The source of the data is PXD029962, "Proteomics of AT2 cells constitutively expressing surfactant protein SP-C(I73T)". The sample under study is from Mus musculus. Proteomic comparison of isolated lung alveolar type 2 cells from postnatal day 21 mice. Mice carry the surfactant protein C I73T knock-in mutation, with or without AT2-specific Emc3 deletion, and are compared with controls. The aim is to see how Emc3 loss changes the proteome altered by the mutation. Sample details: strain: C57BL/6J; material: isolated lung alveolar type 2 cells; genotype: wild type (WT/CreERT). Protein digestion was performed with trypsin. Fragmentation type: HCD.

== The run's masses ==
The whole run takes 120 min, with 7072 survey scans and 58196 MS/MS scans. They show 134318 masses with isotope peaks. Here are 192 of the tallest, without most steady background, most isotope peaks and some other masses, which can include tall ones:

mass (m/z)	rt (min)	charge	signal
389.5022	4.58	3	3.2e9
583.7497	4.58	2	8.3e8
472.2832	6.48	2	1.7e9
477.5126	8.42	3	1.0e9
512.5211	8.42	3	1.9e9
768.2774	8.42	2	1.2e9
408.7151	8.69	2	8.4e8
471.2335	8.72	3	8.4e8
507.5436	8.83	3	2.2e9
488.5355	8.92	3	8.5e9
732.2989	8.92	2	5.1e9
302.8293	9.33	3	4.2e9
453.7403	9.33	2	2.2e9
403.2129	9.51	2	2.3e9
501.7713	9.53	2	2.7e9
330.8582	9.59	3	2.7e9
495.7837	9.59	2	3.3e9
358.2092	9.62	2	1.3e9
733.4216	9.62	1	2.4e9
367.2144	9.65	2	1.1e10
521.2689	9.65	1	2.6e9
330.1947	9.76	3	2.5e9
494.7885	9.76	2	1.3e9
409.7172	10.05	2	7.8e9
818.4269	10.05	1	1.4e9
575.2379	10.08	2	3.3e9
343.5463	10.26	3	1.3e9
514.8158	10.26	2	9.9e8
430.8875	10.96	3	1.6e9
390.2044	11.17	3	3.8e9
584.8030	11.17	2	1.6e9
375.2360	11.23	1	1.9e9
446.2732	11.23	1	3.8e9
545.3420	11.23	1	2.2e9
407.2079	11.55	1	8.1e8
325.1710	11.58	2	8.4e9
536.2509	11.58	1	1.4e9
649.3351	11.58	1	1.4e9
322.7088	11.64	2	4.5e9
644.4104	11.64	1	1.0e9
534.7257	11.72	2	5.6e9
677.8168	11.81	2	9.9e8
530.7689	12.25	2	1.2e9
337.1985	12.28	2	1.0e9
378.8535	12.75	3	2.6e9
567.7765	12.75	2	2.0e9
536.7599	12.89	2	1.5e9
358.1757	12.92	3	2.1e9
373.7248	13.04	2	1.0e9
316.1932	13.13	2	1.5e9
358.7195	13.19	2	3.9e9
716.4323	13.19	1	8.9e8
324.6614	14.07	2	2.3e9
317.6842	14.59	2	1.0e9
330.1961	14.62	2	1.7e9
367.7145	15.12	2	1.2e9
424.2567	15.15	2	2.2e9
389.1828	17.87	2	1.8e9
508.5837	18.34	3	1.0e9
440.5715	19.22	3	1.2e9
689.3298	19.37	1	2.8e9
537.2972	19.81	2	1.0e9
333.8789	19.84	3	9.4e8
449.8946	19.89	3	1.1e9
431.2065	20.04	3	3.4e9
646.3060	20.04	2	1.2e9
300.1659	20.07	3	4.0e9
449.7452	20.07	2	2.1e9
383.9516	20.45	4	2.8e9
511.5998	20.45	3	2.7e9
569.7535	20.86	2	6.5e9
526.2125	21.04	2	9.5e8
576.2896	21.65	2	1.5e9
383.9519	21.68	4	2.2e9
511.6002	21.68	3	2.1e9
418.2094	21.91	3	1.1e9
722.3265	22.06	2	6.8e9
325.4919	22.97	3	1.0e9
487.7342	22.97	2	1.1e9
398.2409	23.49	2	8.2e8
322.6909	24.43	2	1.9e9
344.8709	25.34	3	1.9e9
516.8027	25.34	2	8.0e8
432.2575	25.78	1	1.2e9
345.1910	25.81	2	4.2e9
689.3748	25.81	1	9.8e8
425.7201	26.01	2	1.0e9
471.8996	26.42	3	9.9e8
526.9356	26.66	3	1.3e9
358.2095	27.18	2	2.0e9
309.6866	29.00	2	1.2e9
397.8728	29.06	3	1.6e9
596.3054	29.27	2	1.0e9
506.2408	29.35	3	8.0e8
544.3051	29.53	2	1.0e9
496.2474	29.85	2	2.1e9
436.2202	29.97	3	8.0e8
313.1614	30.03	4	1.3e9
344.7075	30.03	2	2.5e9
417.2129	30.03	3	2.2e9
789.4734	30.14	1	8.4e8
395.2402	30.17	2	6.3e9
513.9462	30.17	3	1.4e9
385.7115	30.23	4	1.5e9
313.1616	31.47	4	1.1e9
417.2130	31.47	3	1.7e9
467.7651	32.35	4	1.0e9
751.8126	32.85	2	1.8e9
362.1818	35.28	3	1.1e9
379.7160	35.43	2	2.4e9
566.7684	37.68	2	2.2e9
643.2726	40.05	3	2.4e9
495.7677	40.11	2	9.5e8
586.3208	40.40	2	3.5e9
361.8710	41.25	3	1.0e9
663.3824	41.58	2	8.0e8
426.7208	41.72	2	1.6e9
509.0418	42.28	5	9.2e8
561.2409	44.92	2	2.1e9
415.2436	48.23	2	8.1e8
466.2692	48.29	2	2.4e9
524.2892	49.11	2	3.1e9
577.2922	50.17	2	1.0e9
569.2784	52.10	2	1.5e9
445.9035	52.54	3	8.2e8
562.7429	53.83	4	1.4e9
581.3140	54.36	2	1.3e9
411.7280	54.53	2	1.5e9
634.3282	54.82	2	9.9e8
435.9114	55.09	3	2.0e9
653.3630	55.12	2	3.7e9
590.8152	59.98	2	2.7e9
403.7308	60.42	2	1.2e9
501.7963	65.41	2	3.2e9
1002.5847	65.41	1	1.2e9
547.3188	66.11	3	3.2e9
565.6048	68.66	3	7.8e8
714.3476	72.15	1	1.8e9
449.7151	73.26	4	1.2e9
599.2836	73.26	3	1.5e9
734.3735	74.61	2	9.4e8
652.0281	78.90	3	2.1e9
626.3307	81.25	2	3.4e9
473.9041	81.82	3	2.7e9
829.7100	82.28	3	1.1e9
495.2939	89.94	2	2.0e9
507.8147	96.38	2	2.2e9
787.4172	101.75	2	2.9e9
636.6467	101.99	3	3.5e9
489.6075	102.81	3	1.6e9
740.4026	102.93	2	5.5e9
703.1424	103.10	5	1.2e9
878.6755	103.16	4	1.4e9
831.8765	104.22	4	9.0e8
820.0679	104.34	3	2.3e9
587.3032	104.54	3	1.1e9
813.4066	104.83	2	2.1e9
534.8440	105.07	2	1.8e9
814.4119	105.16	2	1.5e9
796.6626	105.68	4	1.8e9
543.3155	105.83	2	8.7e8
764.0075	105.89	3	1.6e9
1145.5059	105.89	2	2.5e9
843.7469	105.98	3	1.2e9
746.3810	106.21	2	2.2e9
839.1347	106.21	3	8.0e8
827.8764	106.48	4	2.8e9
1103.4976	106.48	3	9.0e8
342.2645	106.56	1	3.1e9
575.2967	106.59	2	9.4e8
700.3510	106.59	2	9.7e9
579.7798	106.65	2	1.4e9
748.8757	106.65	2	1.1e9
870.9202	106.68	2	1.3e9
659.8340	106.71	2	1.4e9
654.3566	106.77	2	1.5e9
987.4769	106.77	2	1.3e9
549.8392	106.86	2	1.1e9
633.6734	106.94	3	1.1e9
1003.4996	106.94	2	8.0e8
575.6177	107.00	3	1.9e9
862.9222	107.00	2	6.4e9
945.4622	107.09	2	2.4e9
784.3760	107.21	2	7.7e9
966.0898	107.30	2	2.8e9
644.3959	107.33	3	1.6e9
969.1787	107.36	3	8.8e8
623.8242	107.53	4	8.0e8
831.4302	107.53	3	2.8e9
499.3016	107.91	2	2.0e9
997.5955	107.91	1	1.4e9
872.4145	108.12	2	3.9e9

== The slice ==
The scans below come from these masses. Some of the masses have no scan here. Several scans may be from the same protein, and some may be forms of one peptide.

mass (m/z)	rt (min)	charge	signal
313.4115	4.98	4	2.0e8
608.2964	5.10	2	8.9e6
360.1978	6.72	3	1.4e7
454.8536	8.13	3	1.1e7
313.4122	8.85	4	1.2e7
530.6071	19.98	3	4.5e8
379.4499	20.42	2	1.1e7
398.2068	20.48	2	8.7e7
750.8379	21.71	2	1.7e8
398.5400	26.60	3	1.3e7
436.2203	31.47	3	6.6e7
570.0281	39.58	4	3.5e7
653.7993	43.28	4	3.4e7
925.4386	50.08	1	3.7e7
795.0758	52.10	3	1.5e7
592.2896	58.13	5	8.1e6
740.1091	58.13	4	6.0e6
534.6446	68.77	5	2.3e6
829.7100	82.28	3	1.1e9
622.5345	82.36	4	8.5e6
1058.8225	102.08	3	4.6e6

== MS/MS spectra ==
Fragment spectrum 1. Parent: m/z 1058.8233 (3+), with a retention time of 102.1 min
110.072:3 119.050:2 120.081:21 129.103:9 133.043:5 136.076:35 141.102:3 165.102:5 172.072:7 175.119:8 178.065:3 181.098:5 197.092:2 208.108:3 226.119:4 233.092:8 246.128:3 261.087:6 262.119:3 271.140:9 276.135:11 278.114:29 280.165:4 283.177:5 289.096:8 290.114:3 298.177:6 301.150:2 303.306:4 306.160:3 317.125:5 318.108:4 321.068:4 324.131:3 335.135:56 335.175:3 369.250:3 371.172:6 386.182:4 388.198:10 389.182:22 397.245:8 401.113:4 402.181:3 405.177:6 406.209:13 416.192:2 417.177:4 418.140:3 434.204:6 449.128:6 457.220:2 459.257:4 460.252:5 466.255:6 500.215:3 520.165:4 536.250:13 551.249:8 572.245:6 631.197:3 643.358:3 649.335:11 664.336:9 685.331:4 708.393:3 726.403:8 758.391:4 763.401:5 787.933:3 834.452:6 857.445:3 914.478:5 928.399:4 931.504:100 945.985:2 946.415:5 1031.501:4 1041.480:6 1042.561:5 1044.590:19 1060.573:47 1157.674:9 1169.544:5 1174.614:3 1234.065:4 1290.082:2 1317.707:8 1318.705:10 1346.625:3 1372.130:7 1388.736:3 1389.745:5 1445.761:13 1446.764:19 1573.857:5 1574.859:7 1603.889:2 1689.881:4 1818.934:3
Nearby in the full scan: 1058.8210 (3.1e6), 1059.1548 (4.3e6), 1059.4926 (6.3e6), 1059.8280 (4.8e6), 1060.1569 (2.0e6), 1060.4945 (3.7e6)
Rank 1: YNGVFQEC[+57.0215]C[+57.0215]QAEDKGAC[+57.0215]LLPK[+57.0215]IETMR
Probability correct: 90%
Fragment assignments: Imm-F = 120.081, Imm-C(cam) = 133.043, Imm-Y = 136.076, int. NG = 172.072, y1 = 175.119, b2-NH3 = 261.087, int. NGV = 271.140, int. FQ = 276.135, b2 = 278.114, int. PK[+57.0215] = 283.177, int. C[+57.0215]Q = 289.096, int. DKG = 301.150, y2 = 306.160, b3-H2O = 317.125, b3-NH3 = 318.108, int. C[+57.0215]C[+57.0215] = 321.068, b3 = 335.135, int. GAC[+57.0215]L = 402.181, int. FQE = 405.177, a4 = 406.209, b4-H2O = 416.192, b4-NH3 = 417.177, int. QEC[+57.0215] = 418.140, b4 = 434.204, int. C[+57.0215]C[+57.0215]Q = 449.128, y7++ = 466.255, int. C[+57.0215]C[+57.0215]QA = 520.165, y4 = 536.250, y5 = 649.335, y6 = 834.452, y7-NH3 = 914.478, y7 = 931.504, y8 = 1044.590, y9 = 1157.674, y10 = 1317.707, y10 M+1 = 1318.705, y11 = 1388.736, y12 = 1445.761, y12 M+1 = 1446.764, y13 = 1573.857, y13 M+1 = 1574.859

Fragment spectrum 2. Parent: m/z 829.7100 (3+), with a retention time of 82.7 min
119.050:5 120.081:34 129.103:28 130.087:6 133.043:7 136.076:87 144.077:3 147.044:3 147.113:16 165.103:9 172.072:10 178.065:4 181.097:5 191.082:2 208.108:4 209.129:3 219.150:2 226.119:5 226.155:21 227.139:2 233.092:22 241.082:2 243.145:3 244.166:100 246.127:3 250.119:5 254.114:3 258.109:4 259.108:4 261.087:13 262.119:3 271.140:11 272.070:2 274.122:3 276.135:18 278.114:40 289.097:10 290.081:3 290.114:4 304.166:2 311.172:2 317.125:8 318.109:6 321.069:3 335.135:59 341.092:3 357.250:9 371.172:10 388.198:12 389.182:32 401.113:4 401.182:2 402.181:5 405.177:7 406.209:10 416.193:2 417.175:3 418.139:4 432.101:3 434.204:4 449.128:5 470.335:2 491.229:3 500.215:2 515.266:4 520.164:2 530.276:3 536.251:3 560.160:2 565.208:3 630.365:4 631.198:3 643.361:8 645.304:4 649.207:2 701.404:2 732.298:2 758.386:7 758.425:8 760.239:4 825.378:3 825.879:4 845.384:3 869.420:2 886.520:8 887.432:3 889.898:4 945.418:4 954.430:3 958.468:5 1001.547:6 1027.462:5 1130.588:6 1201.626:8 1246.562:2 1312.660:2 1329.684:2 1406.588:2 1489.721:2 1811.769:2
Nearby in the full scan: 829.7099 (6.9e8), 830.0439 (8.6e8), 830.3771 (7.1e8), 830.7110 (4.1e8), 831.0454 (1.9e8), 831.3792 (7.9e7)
Against scan 1, the neutral mass is about 687.34 Da lighter. Recurring here: that scan's b2, b3 and b4. Moved by the same mass: that scan's y6 to 147.113 (y1 here), y7 to 244.166 (y2 here), y8 to 357.250 (y3 here), y9 to 470.335 (y4 here), y10 to 630.365 (y5 here).
Rank 1: YNGVFQEC[+57.0215]C[+57.0215]QAEDKGAC[+57.0215]LLPK
Probability correct: 99%
Fragment assignments: Imm-F = 120.081, y1-H2O = 129.103, y1-NH3 = 130.087, Imm-C(cam) = 133.043, Imm-Y = 136.076, int. NG-CO = 144.077, y1 = 147.113, int. NG = 172.072, y2-H2O = 226.155, y2-NH3 = 227.139, y2 = 244.166, int. C[+57.0215]L-CO = 246.127, a2 = 250.119, int. QE = 258.109, b2-NH3 = 261.087, int. NGV = 271.140, int. EC[+57.0215]-H2O = 272.070, int. C[+57.0215]L = 274.122, int. FQ = 276.135, b2 = 278.114, int. C[+57.0215]Q = 289.097, int. EC[+57.0215] = 290.081, int. GVF = 304.166, b3-H2O = 317.125, b3-NH3 = 318.109, int. C[+57.0215]C[+57.0215] = 321.069, b3 = 335.135, y3 = 357.250, int. GAC[+57.0215]L = 402.181, int. FQE = 405.177, a4 = 406.209, b4-H2O = 416.193, b4-NH3 = 417.175, int. QEC[+57.0215] = 418.139, b4 = 434.204, int. C[+57.0215]C[+57.0215]Q = 449.128, y4 = 470.335, int. C[+57.0215]C[+57.0215]QA = 520.164, int. FQEC[+57.0215] = 565.208, y5 = 630.365, y6 = 701.404, y7 = 758.425, y14++ = 825.378, y14++ M+1 = 825.879, y8 = 886.520, y15++ = 889.898, y16-NH3++ = 945.418, y9 = 1001.547, y17++ = 1027.462, y10 = 1130.588, y11 = 1201.626, y12-NH3 = 1312.660, y12 = 1329.684, y13 = 1489.721

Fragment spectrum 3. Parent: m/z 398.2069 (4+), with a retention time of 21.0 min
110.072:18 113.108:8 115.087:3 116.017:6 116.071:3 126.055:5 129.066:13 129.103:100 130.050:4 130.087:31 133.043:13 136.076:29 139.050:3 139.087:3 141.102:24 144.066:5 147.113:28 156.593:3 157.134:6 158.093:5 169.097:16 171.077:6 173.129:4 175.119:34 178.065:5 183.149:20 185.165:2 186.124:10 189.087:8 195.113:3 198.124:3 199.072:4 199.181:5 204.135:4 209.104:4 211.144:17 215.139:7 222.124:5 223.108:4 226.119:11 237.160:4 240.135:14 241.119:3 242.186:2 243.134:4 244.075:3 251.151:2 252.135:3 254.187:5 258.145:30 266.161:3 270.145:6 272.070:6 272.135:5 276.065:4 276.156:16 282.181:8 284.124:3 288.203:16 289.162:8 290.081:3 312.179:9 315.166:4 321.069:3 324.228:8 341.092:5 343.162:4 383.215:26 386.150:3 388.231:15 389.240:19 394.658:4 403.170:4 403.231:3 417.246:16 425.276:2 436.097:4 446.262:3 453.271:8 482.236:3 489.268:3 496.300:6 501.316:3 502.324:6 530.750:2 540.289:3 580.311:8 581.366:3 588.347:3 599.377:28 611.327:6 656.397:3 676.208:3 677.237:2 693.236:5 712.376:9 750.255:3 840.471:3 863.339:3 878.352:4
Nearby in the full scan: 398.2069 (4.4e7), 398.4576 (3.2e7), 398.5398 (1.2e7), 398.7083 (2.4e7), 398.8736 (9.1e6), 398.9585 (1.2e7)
Rank 1: [+57.0215]-LKEC[+57.0215]C[+57.0215]DKPLLEK
Probability correct: 55%
Competing matches: LK[+57.0215]EC[+57.0215]C[+57.0215]DKPLLEK, probability 10%; another sequence or form, probability 35%
Fragment assignments (best match): y1-H2O = 129.103, y1-NH3 = 130.087, Imm-C(cam) = 133.043, b2-H2O++ = 141.102, y1 = 147.113, y2-H2O = 258.145, y2 = 276.156, b2-NH3 = 282.181, int. PLL = 324.228, y3 = 389.240, int. C[+57.0215]C[+57.0215]D = 436.097, int. PLLE = 453.271, y4 = 502.324, y5-H2O = 581.366, y5 = 599.377, b6 = 863.339

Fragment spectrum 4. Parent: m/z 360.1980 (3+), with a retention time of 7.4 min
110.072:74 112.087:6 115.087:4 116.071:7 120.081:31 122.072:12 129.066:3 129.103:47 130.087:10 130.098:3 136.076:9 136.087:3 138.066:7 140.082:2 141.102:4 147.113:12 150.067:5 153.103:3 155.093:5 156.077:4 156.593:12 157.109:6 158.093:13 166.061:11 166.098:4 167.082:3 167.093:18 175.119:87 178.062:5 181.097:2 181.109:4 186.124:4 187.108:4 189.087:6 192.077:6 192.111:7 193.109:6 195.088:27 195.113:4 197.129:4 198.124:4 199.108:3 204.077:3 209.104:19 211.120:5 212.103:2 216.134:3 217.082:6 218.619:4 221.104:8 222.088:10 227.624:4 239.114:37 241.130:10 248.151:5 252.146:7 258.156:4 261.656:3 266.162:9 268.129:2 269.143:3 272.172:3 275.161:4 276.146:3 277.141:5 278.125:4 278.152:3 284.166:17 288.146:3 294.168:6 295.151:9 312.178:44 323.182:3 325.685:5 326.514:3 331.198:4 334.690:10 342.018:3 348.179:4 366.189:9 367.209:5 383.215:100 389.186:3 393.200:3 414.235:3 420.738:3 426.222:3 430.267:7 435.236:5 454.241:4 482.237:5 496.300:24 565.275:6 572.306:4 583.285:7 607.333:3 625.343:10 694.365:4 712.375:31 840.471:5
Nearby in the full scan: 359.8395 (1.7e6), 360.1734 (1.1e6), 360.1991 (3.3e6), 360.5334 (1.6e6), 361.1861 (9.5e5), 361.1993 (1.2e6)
Rank 1: THKSEIAHR
Probability correct: 99%
Fragment assignments: Imm-H = 110.072, Imm-R-NH3 = 112.087, y2++ = 156.593, y1-H2O = 157.109, y1-NH3 = 158.093, y1 = 175.119, int. AH-CO = 181.109, int. SE-CO = 189.087, y3++ = 192.111, int. KS-H2O = 198.124, int. AH = 209.104, a2 = 211.120, int. KS = 216.134, int. SE = 217.082, b4-H2O++ = 218.619, b2-H2O = 221.104, b4++ = 227.624, b2 = 239.114, int. HK = 266.162, y2-H2O = 294.168, y2-NH3 = 295.151, y2 = 312.178, y8+++ = 326.514, y6-NH3++ = 348.179, y3-NH3 = 366.189, b3 = 367.209, y3 = 383.215, y7++ = 420.738, b4 = 454.241, int. HKSE = 482.237, y4 = 496.300, b5-H2O = 565.275, b5 = 583.285, y5-H2O = 607.333, y5 = 625.343, y6-H2O = 694.365, y6 = 712.375, y7 = 840.471

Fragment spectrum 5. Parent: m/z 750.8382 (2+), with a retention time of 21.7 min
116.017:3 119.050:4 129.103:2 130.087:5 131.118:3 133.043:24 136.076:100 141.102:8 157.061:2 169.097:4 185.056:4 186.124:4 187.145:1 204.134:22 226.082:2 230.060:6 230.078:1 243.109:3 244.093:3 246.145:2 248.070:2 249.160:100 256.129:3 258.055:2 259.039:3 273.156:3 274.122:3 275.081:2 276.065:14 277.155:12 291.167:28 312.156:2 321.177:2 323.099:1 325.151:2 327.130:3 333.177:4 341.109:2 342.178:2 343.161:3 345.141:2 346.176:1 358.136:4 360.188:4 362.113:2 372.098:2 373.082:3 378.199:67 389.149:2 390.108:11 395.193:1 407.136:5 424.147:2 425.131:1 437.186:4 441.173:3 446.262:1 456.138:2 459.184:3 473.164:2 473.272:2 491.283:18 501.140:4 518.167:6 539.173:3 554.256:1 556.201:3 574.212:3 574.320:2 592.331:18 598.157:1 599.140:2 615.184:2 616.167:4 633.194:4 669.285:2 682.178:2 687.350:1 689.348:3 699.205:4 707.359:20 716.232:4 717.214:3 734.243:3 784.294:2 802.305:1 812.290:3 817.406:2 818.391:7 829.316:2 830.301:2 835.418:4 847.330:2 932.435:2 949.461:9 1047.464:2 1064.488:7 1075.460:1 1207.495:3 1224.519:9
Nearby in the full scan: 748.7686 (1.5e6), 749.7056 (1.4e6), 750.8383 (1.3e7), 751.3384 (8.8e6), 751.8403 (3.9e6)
Rank 1: no confident match

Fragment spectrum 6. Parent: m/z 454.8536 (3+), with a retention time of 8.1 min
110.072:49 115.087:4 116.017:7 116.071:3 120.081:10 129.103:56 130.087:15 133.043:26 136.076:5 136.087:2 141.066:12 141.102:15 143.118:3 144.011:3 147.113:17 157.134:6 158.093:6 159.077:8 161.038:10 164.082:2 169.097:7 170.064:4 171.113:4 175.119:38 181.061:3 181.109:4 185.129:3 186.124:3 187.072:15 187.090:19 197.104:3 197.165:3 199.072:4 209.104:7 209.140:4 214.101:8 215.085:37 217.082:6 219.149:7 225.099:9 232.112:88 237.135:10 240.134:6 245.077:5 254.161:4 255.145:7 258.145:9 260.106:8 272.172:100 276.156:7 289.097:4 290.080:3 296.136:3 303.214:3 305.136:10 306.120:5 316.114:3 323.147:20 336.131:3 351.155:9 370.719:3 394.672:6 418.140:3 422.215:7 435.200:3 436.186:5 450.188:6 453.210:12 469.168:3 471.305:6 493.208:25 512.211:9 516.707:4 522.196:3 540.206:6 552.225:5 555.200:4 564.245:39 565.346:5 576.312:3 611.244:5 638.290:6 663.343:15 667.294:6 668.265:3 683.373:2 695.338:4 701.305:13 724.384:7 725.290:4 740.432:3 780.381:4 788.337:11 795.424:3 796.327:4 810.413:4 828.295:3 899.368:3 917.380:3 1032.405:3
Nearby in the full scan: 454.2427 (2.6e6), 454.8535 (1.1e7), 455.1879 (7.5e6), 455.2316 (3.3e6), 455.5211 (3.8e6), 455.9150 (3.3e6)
Rank 1: C[+57.0215]VADESHAGC[+57.0215]EK
Probability correct: 99%
Fragment assignments: Imm-H = 110.072, y1-H2O = 129.103, y1-NH3 = 130.087, a1 = 133.043, y1 = 147.113, a2 = 232.112, y2-H2O = 258.145, b2 = 260.106, y2 = 276.156, int. AGC[+57.0215] = 289.097, int. SHA = 296.136, int. ADE = 316.114, y6++ = 351.155, y7++ = 394.672, int. AGC[+57.0215]E = 418.140, y3 = 436.186, y8-H2O++ = 450.188, int. DESH = 469.168, y4 = 493.208, y9++ = 516.707, y10++ = 552.225, y5 = 564.245, y6 = 701.305, y7 = 788.337, y8-H2O = 899.368, y8 = 917.380, y9 = 1032.405

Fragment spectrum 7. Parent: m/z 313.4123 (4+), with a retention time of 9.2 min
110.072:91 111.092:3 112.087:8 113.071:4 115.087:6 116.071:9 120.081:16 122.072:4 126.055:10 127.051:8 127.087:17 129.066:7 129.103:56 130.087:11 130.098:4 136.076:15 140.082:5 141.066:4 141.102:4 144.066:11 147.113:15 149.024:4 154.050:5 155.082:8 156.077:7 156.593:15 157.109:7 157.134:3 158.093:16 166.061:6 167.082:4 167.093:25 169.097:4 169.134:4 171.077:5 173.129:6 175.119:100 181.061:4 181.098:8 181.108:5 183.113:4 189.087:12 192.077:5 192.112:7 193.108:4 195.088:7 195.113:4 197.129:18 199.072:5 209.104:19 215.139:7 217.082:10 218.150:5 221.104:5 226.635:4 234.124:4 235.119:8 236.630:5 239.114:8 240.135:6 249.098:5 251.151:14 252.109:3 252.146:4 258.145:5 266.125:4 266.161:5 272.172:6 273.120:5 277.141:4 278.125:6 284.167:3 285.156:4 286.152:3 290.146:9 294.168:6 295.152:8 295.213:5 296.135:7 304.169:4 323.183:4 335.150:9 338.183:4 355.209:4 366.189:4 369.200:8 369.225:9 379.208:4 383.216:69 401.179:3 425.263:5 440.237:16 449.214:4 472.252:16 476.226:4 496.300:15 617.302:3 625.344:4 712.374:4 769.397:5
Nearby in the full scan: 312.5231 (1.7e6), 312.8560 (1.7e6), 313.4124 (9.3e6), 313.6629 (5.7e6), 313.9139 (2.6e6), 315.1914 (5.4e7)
Rank 1: DTHK[+57.0215]SEIAHR
Probability correct: 40%
Competing matches: DTH[+57.0215]KSEIAHR, probability 25%; another sequence or form, probability 35%
Fragment assignments (best match): Imm-H = 110.072, Imm-R-NH3 = 112.087, y2++ = 156.593, y1-H2O = 157.109, y1-NH3 = 158.093, y1 = 175.119, a2 = 189.087, y3++ = 192.112, b2-H2O = 199.072, b2 = 217.082, b7+++ = 290.146, y2-H2O = 294.168, y2-NH3 = 295.152, y5-H2O++ = 304.169, y3-NH3 = 366.189, y9+++ = 379.208, y3 = 383.216, y4 = 496.300, y5 = 625.344, y6 = 712.374

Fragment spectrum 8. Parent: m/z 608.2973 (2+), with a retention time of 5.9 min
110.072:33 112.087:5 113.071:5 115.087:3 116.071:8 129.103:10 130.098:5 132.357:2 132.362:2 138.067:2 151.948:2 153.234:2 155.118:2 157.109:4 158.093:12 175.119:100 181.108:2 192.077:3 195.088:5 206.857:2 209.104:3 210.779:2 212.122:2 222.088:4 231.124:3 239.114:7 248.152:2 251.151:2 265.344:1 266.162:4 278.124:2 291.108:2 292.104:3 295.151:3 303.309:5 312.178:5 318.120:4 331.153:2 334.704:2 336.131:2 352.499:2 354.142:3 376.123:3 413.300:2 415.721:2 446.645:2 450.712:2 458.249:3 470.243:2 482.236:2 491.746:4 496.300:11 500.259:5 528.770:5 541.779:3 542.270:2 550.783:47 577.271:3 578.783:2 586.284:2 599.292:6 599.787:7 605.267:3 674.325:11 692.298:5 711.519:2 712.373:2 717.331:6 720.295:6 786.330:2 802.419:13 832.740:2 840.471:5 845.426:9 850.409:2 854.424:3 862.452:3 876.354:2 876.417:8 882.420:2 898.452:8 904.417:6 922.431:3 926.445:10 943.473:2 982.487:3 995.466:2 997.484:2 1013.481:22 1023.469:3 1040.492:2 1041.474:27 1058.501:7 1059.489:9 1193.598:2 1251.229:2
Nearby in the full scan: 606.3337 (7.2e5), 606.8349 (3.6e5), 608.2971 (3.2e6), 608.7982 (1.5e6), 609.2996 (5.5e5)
Against scan 4, the neutral mass is about 137.01 Da heavier. Shared peaks include scan 4's y1, y2 and y4. Moved by the same mass: that scan's b5 to 720.295 (b6 here).
Rank 1: DTHKSEIAHR plus a sodium ion in place of a proton (+21.982 Da), site not determined
Probability correct: 90%
Fragment assignments: Imm-H = 110.072, Imm-R-NH3 = 112.087, y1-H2O = 157.109, y1-NH3 = 158.093, y1 = 175.119, int. AH-CO = 181.108, int. AH = 209.104, int. TH = 239.114, int. HK = 266.162, y2-NH3 = 295.151, y2 = 312.178, b3-H2O = 336.131, b3 = 354.142, b4 = 482.236, y8-NH3++ = 491.746, y4 = 496.300, y8++ = 500.259, y9-H2O++ = 541.779, y9-NH3++ = 542.270, y9++ = 550.783, prec-H2O++ = 599.292, prec-NH3++ = 599.787, a6 = 692.298, y6-NH3 = 717.331, b6 = 720.295, y7-NH3 = 845.426, y7 = 862.452, a8 = 876.417, b8 = 904.417, y8-NH3 = 982.487, a9 = 1013.481, b9-H2O = 1023.469, b9 = 1041.474

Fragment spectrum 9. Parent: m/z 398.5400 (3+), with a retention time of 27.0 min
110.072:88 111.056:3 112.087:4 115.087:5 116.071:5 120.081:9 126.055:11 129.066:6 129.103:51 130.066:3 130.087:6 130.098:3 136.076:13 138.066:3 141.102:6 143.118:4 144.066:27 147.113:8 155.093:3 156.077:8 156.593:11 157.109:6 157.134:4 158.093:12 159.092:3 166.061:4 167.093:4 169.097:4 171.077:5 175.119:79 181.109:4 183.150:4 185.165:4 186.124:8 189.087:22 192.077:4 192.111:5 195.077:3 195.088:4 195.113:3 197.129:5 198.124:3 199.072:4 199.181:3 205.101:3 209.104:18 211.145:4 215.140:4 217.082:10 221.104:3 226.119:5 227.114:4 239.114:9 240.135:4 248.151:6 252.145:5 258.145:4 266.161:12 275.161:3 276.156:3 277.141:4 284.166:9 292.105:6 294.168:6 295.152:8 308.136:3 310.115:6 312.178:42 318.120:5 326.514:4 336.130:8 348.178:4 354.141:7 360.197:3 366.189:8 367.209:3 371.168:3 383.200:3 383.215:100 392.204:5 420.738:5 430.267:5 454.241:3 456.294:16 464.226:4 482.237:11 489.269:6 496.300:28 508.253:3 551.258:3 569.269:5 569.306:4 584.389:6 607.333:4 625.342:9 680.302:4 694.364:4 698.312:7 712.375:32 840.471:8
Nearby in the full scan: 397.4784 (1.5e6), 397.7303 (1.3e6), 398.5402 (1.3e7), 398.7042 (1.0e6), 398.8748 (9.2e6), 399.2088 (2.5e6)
Relative to scan 8, the neutral mass is about 21.98 Da lighter. Shared peaks include scan 8's b3, b4, y1, y2 and y4. Moved by the same mass, divided by the ion's charge: scan 8's b6 to 698.312, y7 to 840.471, y8++ to 489.269.
Rank 1: DTHKSEIAHR
Probability correct: 99%
Fragment assignments: Imm-H = 110.072, Imm-R-NH3 = 112.087, y2++ = 156.593, y1-H2O = 157.109, y1-NH3 = 158.093, y1 = 175.119, int. AH-CO = 181.109, a2 = 189.087, y3++ = 192.111, b2-H2O = 199.072, int. AH = 209.104, b2 = 217.082, int. TH-H2O = 221.104, int. TH = 239.114, int. HK = 266.161, y2-H2O = 294.168, y2-NH3 = 295.152, y2 = 312.178, y8+++ = 326.514, b3-H2O = 336.130, y6-NH3++ = 348.178, b3 = 354.141, y9+++ = 360.197, y3-NH3 = 366.189, int. THK = 367.209, y3 = 383.215, y7++ = 420.738, a4 = 454.241, b4-H2O = 464.226, b4 = 482.237, y8++ = 489.269, y4 = 496.300, b5-H2O = 551.258, b5 = 569.269, y5-H2O = 607.333, y5 = 625.342, b6-H2O = 680.302, y6-H2O = 694.364, b6 = 698.312, y6 = 712.375, y7 = 840.471

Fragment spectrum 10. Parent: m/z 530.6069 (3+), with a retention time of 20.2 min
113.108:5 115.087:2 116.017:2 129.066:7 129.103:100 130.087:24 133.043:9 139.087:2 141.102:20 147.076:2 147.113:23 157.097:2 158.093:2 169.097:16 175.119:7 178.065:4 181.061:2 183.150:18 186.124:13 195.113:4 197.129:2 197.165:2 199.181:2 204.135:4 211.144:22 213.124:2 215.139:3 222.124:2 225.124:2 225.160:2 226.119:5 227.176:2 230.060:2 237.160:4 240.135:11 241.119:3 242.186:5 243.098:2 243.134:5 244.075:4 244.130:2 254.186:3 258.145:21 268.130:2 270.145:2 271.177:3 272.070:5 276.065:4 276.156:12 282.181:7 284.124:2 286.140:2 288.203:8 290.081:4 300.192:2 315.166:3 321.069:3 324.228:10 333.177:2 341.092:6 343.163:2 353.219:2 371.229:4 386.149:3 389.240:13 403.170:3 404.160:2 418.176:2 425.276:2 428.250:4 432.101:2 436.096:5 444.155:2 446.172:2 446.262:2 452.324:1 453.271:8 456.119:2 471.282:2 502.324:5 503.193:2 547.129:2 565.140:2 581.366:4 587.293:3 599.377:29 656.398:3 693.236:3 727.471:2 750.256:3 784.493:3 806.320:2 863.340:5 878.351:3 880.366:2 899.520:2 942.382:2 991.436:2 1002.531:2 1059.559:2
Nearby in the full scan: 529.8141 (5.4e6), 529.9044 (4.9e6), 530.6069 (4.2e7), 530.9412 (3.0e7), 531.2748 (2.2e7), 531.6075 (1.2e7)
Rank 1: LKEC[+57.0215]C[+57.0215]DK[+57.0215]PLLEK
Probability correct: 65%
Competing matches: LKEC[+57.0215]C[+57.0215]D[+57.0215]KPLLEK, probability 5%; another sequence or form, probability 30%
Fragment assignments (best match): y1-H2O = 129.103, y1-NH3 = 130.087, Imm-C(cam) = 133.043, y1 = 147.113, b2-NH3 = 225.160, b2 = 242.186, y2-H2O = 258.145, y2 = 276.156, y5++ = 300.192, int. PLL = 324.228, b3-H2O = 353.219, b3 = 371.229, y3 = 389.240, int. KEC[+57.0215] = 418.176, int. C[+57.0215]C[+57.0215]D = 436.096, int. PLLE = 453.271, y4 = 502.324, int. EC[+57.0215]C[+57.0215]D = 565.140, y5-H2O = 581.366, y5 = 599.377, y6 = 784.493, b6 = 806.320, y7 = 899.520, b7 = 991.436, y8 = 1059.559

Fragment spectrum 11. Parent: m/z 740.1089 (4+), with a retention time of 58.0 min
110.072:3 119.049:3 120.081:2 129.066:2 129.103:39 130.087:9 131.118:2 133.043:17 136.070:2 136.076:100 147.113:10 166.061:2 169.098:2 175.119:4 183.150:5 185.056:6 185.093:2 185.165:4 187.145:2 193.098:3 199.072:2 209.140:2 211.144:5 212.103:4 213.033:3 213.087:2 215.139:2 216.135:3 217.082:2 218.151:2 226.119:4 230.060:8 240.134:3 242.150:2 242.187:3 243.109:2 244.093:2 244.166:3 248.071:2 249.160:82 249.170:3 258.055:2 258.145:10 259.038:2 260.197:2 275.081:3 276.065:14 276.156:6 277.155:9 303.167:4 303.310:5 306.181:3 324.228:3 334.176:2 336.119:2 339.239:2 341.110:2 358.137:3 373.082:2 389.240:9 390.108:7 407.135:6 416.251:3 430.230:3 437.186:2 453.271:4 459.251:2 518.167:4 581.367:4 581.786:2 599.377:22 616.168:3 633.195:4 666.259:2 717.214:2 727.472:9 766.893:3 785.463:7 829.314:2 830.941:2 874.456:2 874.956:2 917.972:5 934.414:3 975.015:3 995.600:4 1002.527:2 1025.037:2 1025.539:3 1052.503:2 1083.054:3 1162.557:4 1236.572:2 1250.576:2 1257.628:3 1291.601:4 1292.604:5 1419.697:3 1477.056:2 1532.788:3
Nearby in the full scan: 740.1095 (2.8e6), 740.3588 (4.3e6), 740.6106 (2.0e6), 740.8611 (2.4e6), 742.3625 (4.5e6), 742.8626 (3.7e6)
Rank 1: YIC[+57.0215]DNQDTISSKLKEC[+57.0215]C[+57.0215]DKPLLEK
Probability correct: 99%
Fragment assignments: y1-H2O = 129.103, y1-NH3 = 130.087, Imm-C(cam) = 133.043, Imm-Y = 136.076, y1 = 147.113, int. PL-CO = 183.150, int. TI-CO = 187.145, int. DT-H2O = 199.072, int. PL = 211.144, int. TI = 215.139, int. SK = 216.135, int. DT = 217.082, int. KL = 242.187, int. NQ = 243.109, int. QD = 244.093, int. C[+57.0215]D-CO = 248.071, a2 = 249.160, y2-H2O = 258.145, int. C[+57.0215]D = 276.065, y2 = 276.156, b2 = 277.155, int. SSK = 303.167, int. PLL = 324.228, int. KPL = 339.239, int. DNQ = 358.137, y3 = 389.240, int. C[+57.0215]DN = 390.108, int. ISSK = 416.251, b3 = 437.186, int. PLLE = 453.271, int. C[+57.0215]DNQ = 518.167, y5-H2O = 581.367, y9++ = 581.786, y5 = 599.377, b5 = 666.259, y6 = 727.472, y12++ = 766.893, y13++ = 830.941, y14++ = 874.456, y14++ M+1 = 874.956, y15++ = 917.972, y8 = 1002.527, y17++ = 1025.037, y17++ M+1 = 1025.539, y9 = 1162.557, y10 = 1291.601, y10 M+1 = 1292.604, y11 = 1419.697, y12 = 1532.788

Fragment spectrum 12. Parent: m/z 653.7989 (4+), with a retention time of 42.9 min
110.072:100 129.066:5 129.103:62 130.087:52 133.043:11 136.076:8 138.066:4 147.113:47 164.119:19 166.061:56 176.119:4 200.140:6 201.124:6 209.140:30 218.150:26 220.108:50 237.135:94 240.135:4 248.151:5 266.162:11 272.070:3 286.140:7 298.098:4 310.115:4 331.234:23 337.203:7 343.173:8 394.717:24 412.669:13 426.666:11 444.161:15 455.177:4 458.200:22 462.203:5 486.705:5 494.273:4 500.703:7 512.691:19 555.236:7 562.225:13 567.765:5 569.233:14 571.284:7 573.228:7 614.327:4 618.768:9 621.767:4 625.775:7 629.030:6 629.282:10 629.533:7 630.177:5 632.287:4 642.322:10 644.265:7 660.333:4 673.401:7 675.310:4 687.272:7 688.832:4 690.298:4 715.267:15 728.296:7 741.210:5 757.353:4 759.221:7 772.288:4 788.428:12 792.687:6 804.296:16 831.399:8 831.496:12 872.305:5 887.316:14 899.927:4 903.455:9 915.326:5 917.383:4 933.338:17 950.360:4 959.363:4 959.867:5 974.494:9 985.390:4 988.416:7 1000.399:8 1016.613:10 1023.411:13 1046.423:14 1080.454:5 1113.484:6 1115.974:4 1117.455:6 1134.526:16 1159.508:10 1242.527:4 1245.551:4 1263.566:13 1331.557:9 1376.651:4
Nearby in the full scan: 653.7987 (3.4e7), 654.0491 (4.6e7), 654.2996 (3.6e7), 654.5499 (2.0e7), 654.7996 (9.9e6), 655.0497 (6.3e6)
Rank 1: VHKEC[+57.0215]C[+57.0215]HGDLLEC[+57.0215]ADDRADLAK
Probability correct: 99%
Fragment assignments: Imm-H = 110.072, y1-H2O = 129.103, y1-NH3 = 130.087, Imm-C(cam) = 133.043, y1 = 147.113, y2-H2O = 200.140, y2-NH3 = 201.124, a2 = 209.140, y2 = 218.150, b2 = 237.135, int. HK = 266.162, int. GDL = 286.140, int. C[+57.0215]H = 298.098, int. HGD = 310.115, y3 = 331.234, y6++ = 337.203, int. DRA = 343.173, y7++ = 394.717, int. ADDR = 458.200, b4 = 494.273, int. HKEC[+57.0215] = 555.236, b9++ = 562.225, y10++ = 567.765, b10++ = 618.768, y21++++ = 629.030, y21++++ M+1 = 629.282, y21++++ M+2 = 629.533, y11++ = 632.287, y6 = 673.401, b11++ = 675.310, y12++ = 688.832, y7 = 788.428, y20+++ = 792.687, y15++ = 831.399, y16++ = 899.927, y8 = 903.455, y9 = 974.494, y19-NH3++ = 1115.974, y10 = 1134.526, y11-H2O = 1245.551, y11 = 1263.566, y12 = 1376.651

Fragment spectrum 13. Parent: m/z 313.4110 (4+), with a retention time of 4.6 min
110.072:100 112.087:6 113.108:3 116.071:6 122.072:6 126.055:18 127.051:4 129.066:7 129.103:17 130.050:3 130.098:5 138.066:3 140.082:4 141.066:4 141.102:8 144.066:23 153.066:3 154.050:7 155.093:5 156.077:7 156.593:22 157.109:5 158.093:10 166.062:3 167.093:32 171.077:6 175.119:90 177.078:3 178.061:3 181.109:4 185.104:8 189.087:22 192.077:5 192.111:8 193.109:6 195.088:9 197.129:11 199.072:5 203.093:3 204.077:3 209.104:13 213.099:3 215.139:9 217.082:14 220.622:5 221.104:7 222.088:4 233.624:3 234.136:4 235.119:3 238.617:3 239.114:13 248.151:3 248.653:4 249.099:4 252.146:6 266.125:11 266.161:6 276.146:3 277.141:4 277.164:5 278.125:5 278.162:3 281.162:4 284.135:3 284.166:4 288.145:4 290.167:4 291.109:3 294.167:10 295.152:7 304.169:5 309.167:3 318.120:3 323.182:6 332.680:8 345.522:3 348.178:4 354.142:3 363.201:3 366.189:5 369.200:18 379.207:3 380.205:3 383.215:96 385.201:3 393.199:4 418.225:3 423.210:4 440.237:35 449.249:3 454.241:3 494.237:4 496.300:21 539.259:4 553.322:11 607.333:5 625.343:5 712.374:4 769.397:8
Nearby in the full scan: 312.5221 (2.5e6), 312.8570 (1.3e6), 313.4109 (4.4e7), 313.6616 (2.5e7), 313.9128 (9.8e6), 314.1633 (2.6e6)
Relative to scan 9, the neutral mass is about 57.02 Da heavier. Recurring here: that scan's b3, y1, y2++, y3, y3++, y4, y5 and y6. Moved by the same mass, divided by the ion's charge: that scan's b4 to 539.259, y7++ to 449.249, y8+++ to 345.522, y9+++ to 379.207.
Rank 1: DTHK[+57.0215]SEIAHR
Probability correct: 65%
Competing matches: another sequence or form, probability 35%
Fragment assignments: Imm-H = 110.072, Imm-R-NH3 = 112.087, y2++ = 156.593, y1-H2O = 157.109, y1-NH3 = 158.093, y1 = 175.119, int. AH-CO = 181.109, a2 = 189.087, y3++ = 192.111, b2-H2O = 199.072, int. AH = 209.104, b2 = 217.082, int. TH-H2O = 221.104, int. TH = 239.114, y4++ = 248.653, y2-H2O = 294.167, y2-NH3 = 295.152, y5-H2O++ = 304.169, int. HK[+57.0215] = 323.182, y8+++ = 345.522, y6-NH3++ = 348.178, b3 = 354.142, y3-NH3 = 366.189, y9+++ = 379.207, y3 = 383.215, y7++ = 449.249, y4 = 496.300, b4 = 539.259, y5-H2O = 607.333, y5 = 625.343, y6 = 712.374

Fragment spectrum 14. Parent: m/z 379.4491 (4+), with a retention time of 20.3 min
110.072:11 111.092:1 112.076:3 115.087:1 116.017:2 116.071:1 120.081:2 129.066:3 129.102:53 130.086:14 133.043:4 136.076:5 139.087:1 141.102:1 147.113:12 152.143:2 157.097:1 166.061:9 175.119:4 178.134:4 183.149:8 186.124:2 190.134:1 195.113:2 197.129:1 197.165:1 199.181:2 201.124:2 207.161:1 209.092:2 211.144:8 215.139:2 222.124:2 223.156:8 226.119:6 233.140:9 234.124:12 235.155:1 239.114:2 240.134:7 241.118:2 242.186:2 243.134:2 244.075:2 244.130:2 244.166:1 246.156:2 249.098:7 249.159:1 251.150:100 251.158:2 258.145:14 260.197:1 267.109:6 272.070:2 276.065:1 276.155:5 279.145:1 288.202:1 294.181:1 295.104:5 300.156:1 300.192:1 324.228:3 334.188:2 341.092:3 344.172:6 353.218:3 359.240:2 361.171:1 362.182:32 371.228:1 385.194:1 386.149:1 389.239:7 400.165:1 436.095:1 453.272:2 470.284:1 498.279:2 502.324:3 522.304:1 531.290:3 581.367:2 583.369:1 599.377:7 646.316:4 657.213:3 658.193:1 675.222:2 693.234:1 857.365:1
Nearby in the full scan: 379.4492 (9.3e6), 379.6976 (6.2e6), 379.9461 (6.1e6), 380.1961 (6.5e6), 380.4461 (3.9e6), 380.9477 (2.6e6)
Rank 1: LKEC[+57.0215]C[+57.0215]D[-18.0106]KPLLEK
Probability correct: 50%
Competing matches: LKE[-18.0106]C[+57.0215]C[+57.0215]DKPLLEK, probability 40%
Fragment assignments (best match): y1-H2O = 129.102, y1-NH3 = 130.086, Imm-C(cam) = 133.043, y1 = 147.113, b2 = 242.186, y2-H2O = 258.145, y2 = 276.155, y5++ = 300.192, b3-H2O = 353.218, b3 = 371.228, y3 = 389.239, y4 = 502.324, y5-H2O = 581.367, y5 = 599.377

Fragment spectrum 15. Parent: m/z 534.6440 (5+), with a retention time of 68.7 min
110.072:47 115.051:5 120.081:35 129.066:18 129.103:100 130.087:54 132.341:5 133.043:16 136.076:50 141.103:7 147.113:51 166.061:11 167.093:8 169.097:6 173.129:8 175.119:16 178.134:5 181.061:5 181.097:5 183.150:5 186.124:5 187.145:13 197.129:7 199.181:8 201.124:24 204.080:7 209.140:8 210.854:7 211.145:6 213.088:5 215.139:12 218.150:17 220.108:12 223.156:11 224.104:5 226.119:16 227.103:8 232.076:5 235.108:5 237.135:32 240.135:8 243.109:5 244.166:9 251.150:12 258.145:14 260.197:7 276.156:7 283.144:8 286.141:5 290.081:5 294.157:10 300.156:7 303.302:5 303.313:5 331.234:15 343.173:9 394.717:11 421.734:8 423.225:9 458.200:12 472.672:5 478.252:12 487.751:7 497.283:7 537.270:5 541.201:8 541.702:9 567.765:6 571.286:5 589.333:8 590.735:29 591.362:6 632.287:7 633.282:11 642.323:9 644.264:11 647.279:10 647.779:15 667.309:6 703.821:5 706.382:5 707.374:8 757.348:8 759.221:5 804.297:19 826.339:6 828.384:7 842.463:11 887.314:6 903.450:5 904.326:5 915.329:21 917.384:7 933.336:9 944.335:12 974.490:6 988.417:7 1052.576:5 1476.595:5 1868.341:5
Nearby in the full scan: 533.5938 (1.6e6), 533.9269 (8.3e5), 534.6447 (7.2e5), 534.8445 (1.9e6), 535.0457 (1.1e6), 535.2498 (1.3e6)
Rank 1: VHK[+57.0215]EC[+57.0215]C[+57.0215]HGDLLEC[+57.0215]ADDRADLAK
Probability correct: 40%
Competing matches: VHKEC[+57.0215]C[+57.0215]H[+57.0215]GDLLEC[+57.0215]ADDRADLAK, probability 25%; another sequence or form, probability 35%
Fragment assignments (best match): Imm-H = 110.072, y1-H2O = 129.103, y1-NH3 = 130.087, Imm-C(cam) = 133.043, y1 = 147.113, y2-NH3 = 201.124, a2 = 209.140, y2 = 218.150, b2 = 237.135, int. GDL = 286.141, int. ADL = 300.156, y3 = 331.234, int. DRA = 343.173, y7++ = 394.717, int. ADDR = 458.200, y9++ = 487.751, y10++ = 567.765, b9++ = 590.735, y11++ = 632.287, b10++ = 647.279, b10++ M+1 = 647.779, b11++ = 703.821, y8 = 903.450, y9 = 974.490

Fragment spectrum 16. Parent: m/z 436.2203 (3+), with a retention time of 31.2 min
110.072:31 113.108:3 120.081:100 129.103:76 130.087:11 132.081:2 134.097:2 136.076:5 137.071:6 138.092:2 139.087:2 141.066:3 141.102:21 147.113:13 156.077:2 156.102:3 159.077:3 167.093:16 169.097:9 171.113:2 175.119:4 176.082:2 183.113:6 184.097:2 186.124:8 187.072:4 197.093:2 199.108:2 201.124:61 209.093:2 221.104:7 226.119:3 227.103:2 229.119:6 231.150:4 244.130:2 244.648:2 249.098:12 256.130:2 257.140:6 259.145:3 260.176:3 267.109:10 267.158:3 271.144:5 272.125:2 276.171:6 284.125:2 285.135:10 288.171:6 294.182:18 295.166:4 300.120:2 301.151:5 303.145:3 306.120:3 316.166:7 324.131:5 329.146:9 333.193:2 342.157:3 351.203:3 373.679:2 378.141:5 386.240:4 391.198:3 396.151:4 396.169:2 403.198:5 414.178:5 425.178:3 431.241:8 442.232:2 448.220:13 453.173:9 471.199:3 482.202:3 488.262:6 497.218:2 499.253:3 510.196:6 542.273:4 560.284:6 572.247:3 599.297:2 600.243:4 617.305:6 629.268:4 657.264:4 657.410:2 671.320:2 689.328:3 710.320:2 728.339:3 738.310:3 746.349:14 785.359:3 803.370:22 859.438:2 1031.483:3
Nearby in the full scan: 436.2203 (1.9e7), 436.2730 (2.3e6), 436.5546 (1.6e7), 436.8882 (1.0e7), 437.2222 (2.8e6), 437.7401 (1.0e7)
Rank 1: [+57.0215]-FKDLGEEHFK
Probability correct: 45%
Competing matches: FK[+57.0215]DLGEEHFK, probability 20%; another sequence or form, probability 35%
Fragment assignments (best match): Imm-H = 110.072, Imm-F = 120.081, y1-H2O = 129.103, y1-NH3 = 130.087, y1 = 147.113, y2-H2O = 276.171, y2 = 294.182, b5-NH3++ = 301.151, b2-NH3 = 316.166, b2 = 333.193, y6++ = 373.679, int. EEH-H2O = 378.141, int. EEH = 396.151, int. EHF-H2O = 396.169, int. EHF = 414.178, y3 = 431.241, b3 = 448.220, int. GEEH = 453.173, y4-H2O = 542.273, y4 = 560.284, y5-H2O = 671.320, y5 = 689.328, y6-H2O = 728.339, y6 = 746.349, y7 = 859.438

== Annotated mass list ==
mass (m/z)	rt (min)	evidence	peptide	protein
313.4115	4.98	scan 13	DTHK[+57.0215]SEIAHR (uncertain)	ALB of Bos taurus, a contaminant, if the peptide is right
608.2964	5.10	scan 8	DTHKSEIAHR plus a sodium ion in place of a proton (+21.982 Da), site not determined	ALB of Bos taurus, a contaminant
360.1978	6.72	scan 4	THKSEIAHR	ALB of Bos taurus, a contaminant
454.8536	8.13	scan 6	C[+57.0215]VADESHAGC[+57.0215]EK	ALB of Bos taurus, a contaminant
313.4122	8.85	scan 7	DTHK[+57.0215]SEIAHR (only a guess)	ALB of Bos taurus, a contaminant, if the peptide is right
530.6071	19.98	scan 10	LKEC[+57.0215]C[+57.0215]DK[+57.0215]PLLEK (uncertain)	ALB of Bos taurus, a contaminant, if the peptide is right
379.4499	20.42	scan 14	LKEC[+57.0215]C[+57.0215]D[-18.0106]KPLLEK (site uncertain)	ALB of Bos taurus, a contaminant
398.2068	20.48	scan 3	[+57.0215]-LKEC[+57.0215]C[+57.0215]DKPLLEK (uncertain)	ALB of Bos taurus, a contaminant, if the peptide is right
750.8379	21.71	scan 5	not assigned	-
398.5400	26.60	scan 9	DTHKSEIAHR	ALB of Bos taurus, a contaminant
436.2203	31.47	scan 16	[+57.0215]-FKDLGEEHFK (only a guess)	ALB of Bos taurus, a contaminant, if the peptide is right
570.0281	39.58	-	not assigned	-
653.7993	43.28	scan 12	VHKEC[+57.0215]C[+57.0215]HGDLLEC[+57.0215]ADDRADLAK	ALB of Bos taurus, a contaminant
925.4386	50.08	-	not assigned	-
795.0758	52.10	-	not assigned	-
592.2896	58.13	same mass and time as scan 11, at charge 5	YIC[+57.0215]DNQDTISSKLKEC[+57.0215]C[+57.0215]DKPLLEK	ALB of Bos taurus, a contaminant
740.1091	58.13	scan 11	YIC[+57.0215]DNQDTISSKLKEC[+57.0215]C[+57.0215]DKPLLEK	ALB of Bos taurus, a contaminant
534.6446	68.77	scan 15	VHK[+57.0215]EC[+57.0215]C[+57.0215]HGDLLEC[+57.0215]ADDRADLAK (only a guess)	ALB of Bos taurus, a contaminant, if the peptide is right
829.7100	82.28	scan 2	YNGVFQEC[+57.0215]C[+57.0215]QAEDKGAC[+57.0215]LLPK	ALB of Bos taurus, a contaminant
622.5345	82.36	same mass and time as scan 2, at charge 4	YNGVFQEC[+57.0215]C[+57.0215]QAEDKGAC[+57.0215]LLPK	ALB of Bos taurus, a contaminant
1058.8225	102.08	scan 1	YNGVFQEC[+57.0215]C[+57.0215]QAEDKGAC[+57.0215]LLPK[+57.0215]IETMR	ALB of Bos taurus, a contaminant

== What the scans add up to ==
- Scans 1, 2, 4, 6, 8, 9, 11, 12 and 14: 8 peptides of Albumin (ALB, P02769, Bos taurus), a common contaminant. These scans cover residues 25-34, 77-88, 184-209 and 264-309 of its 607 residues. Scans 3, 7, 10, 13, 15 and 16 may belong here too.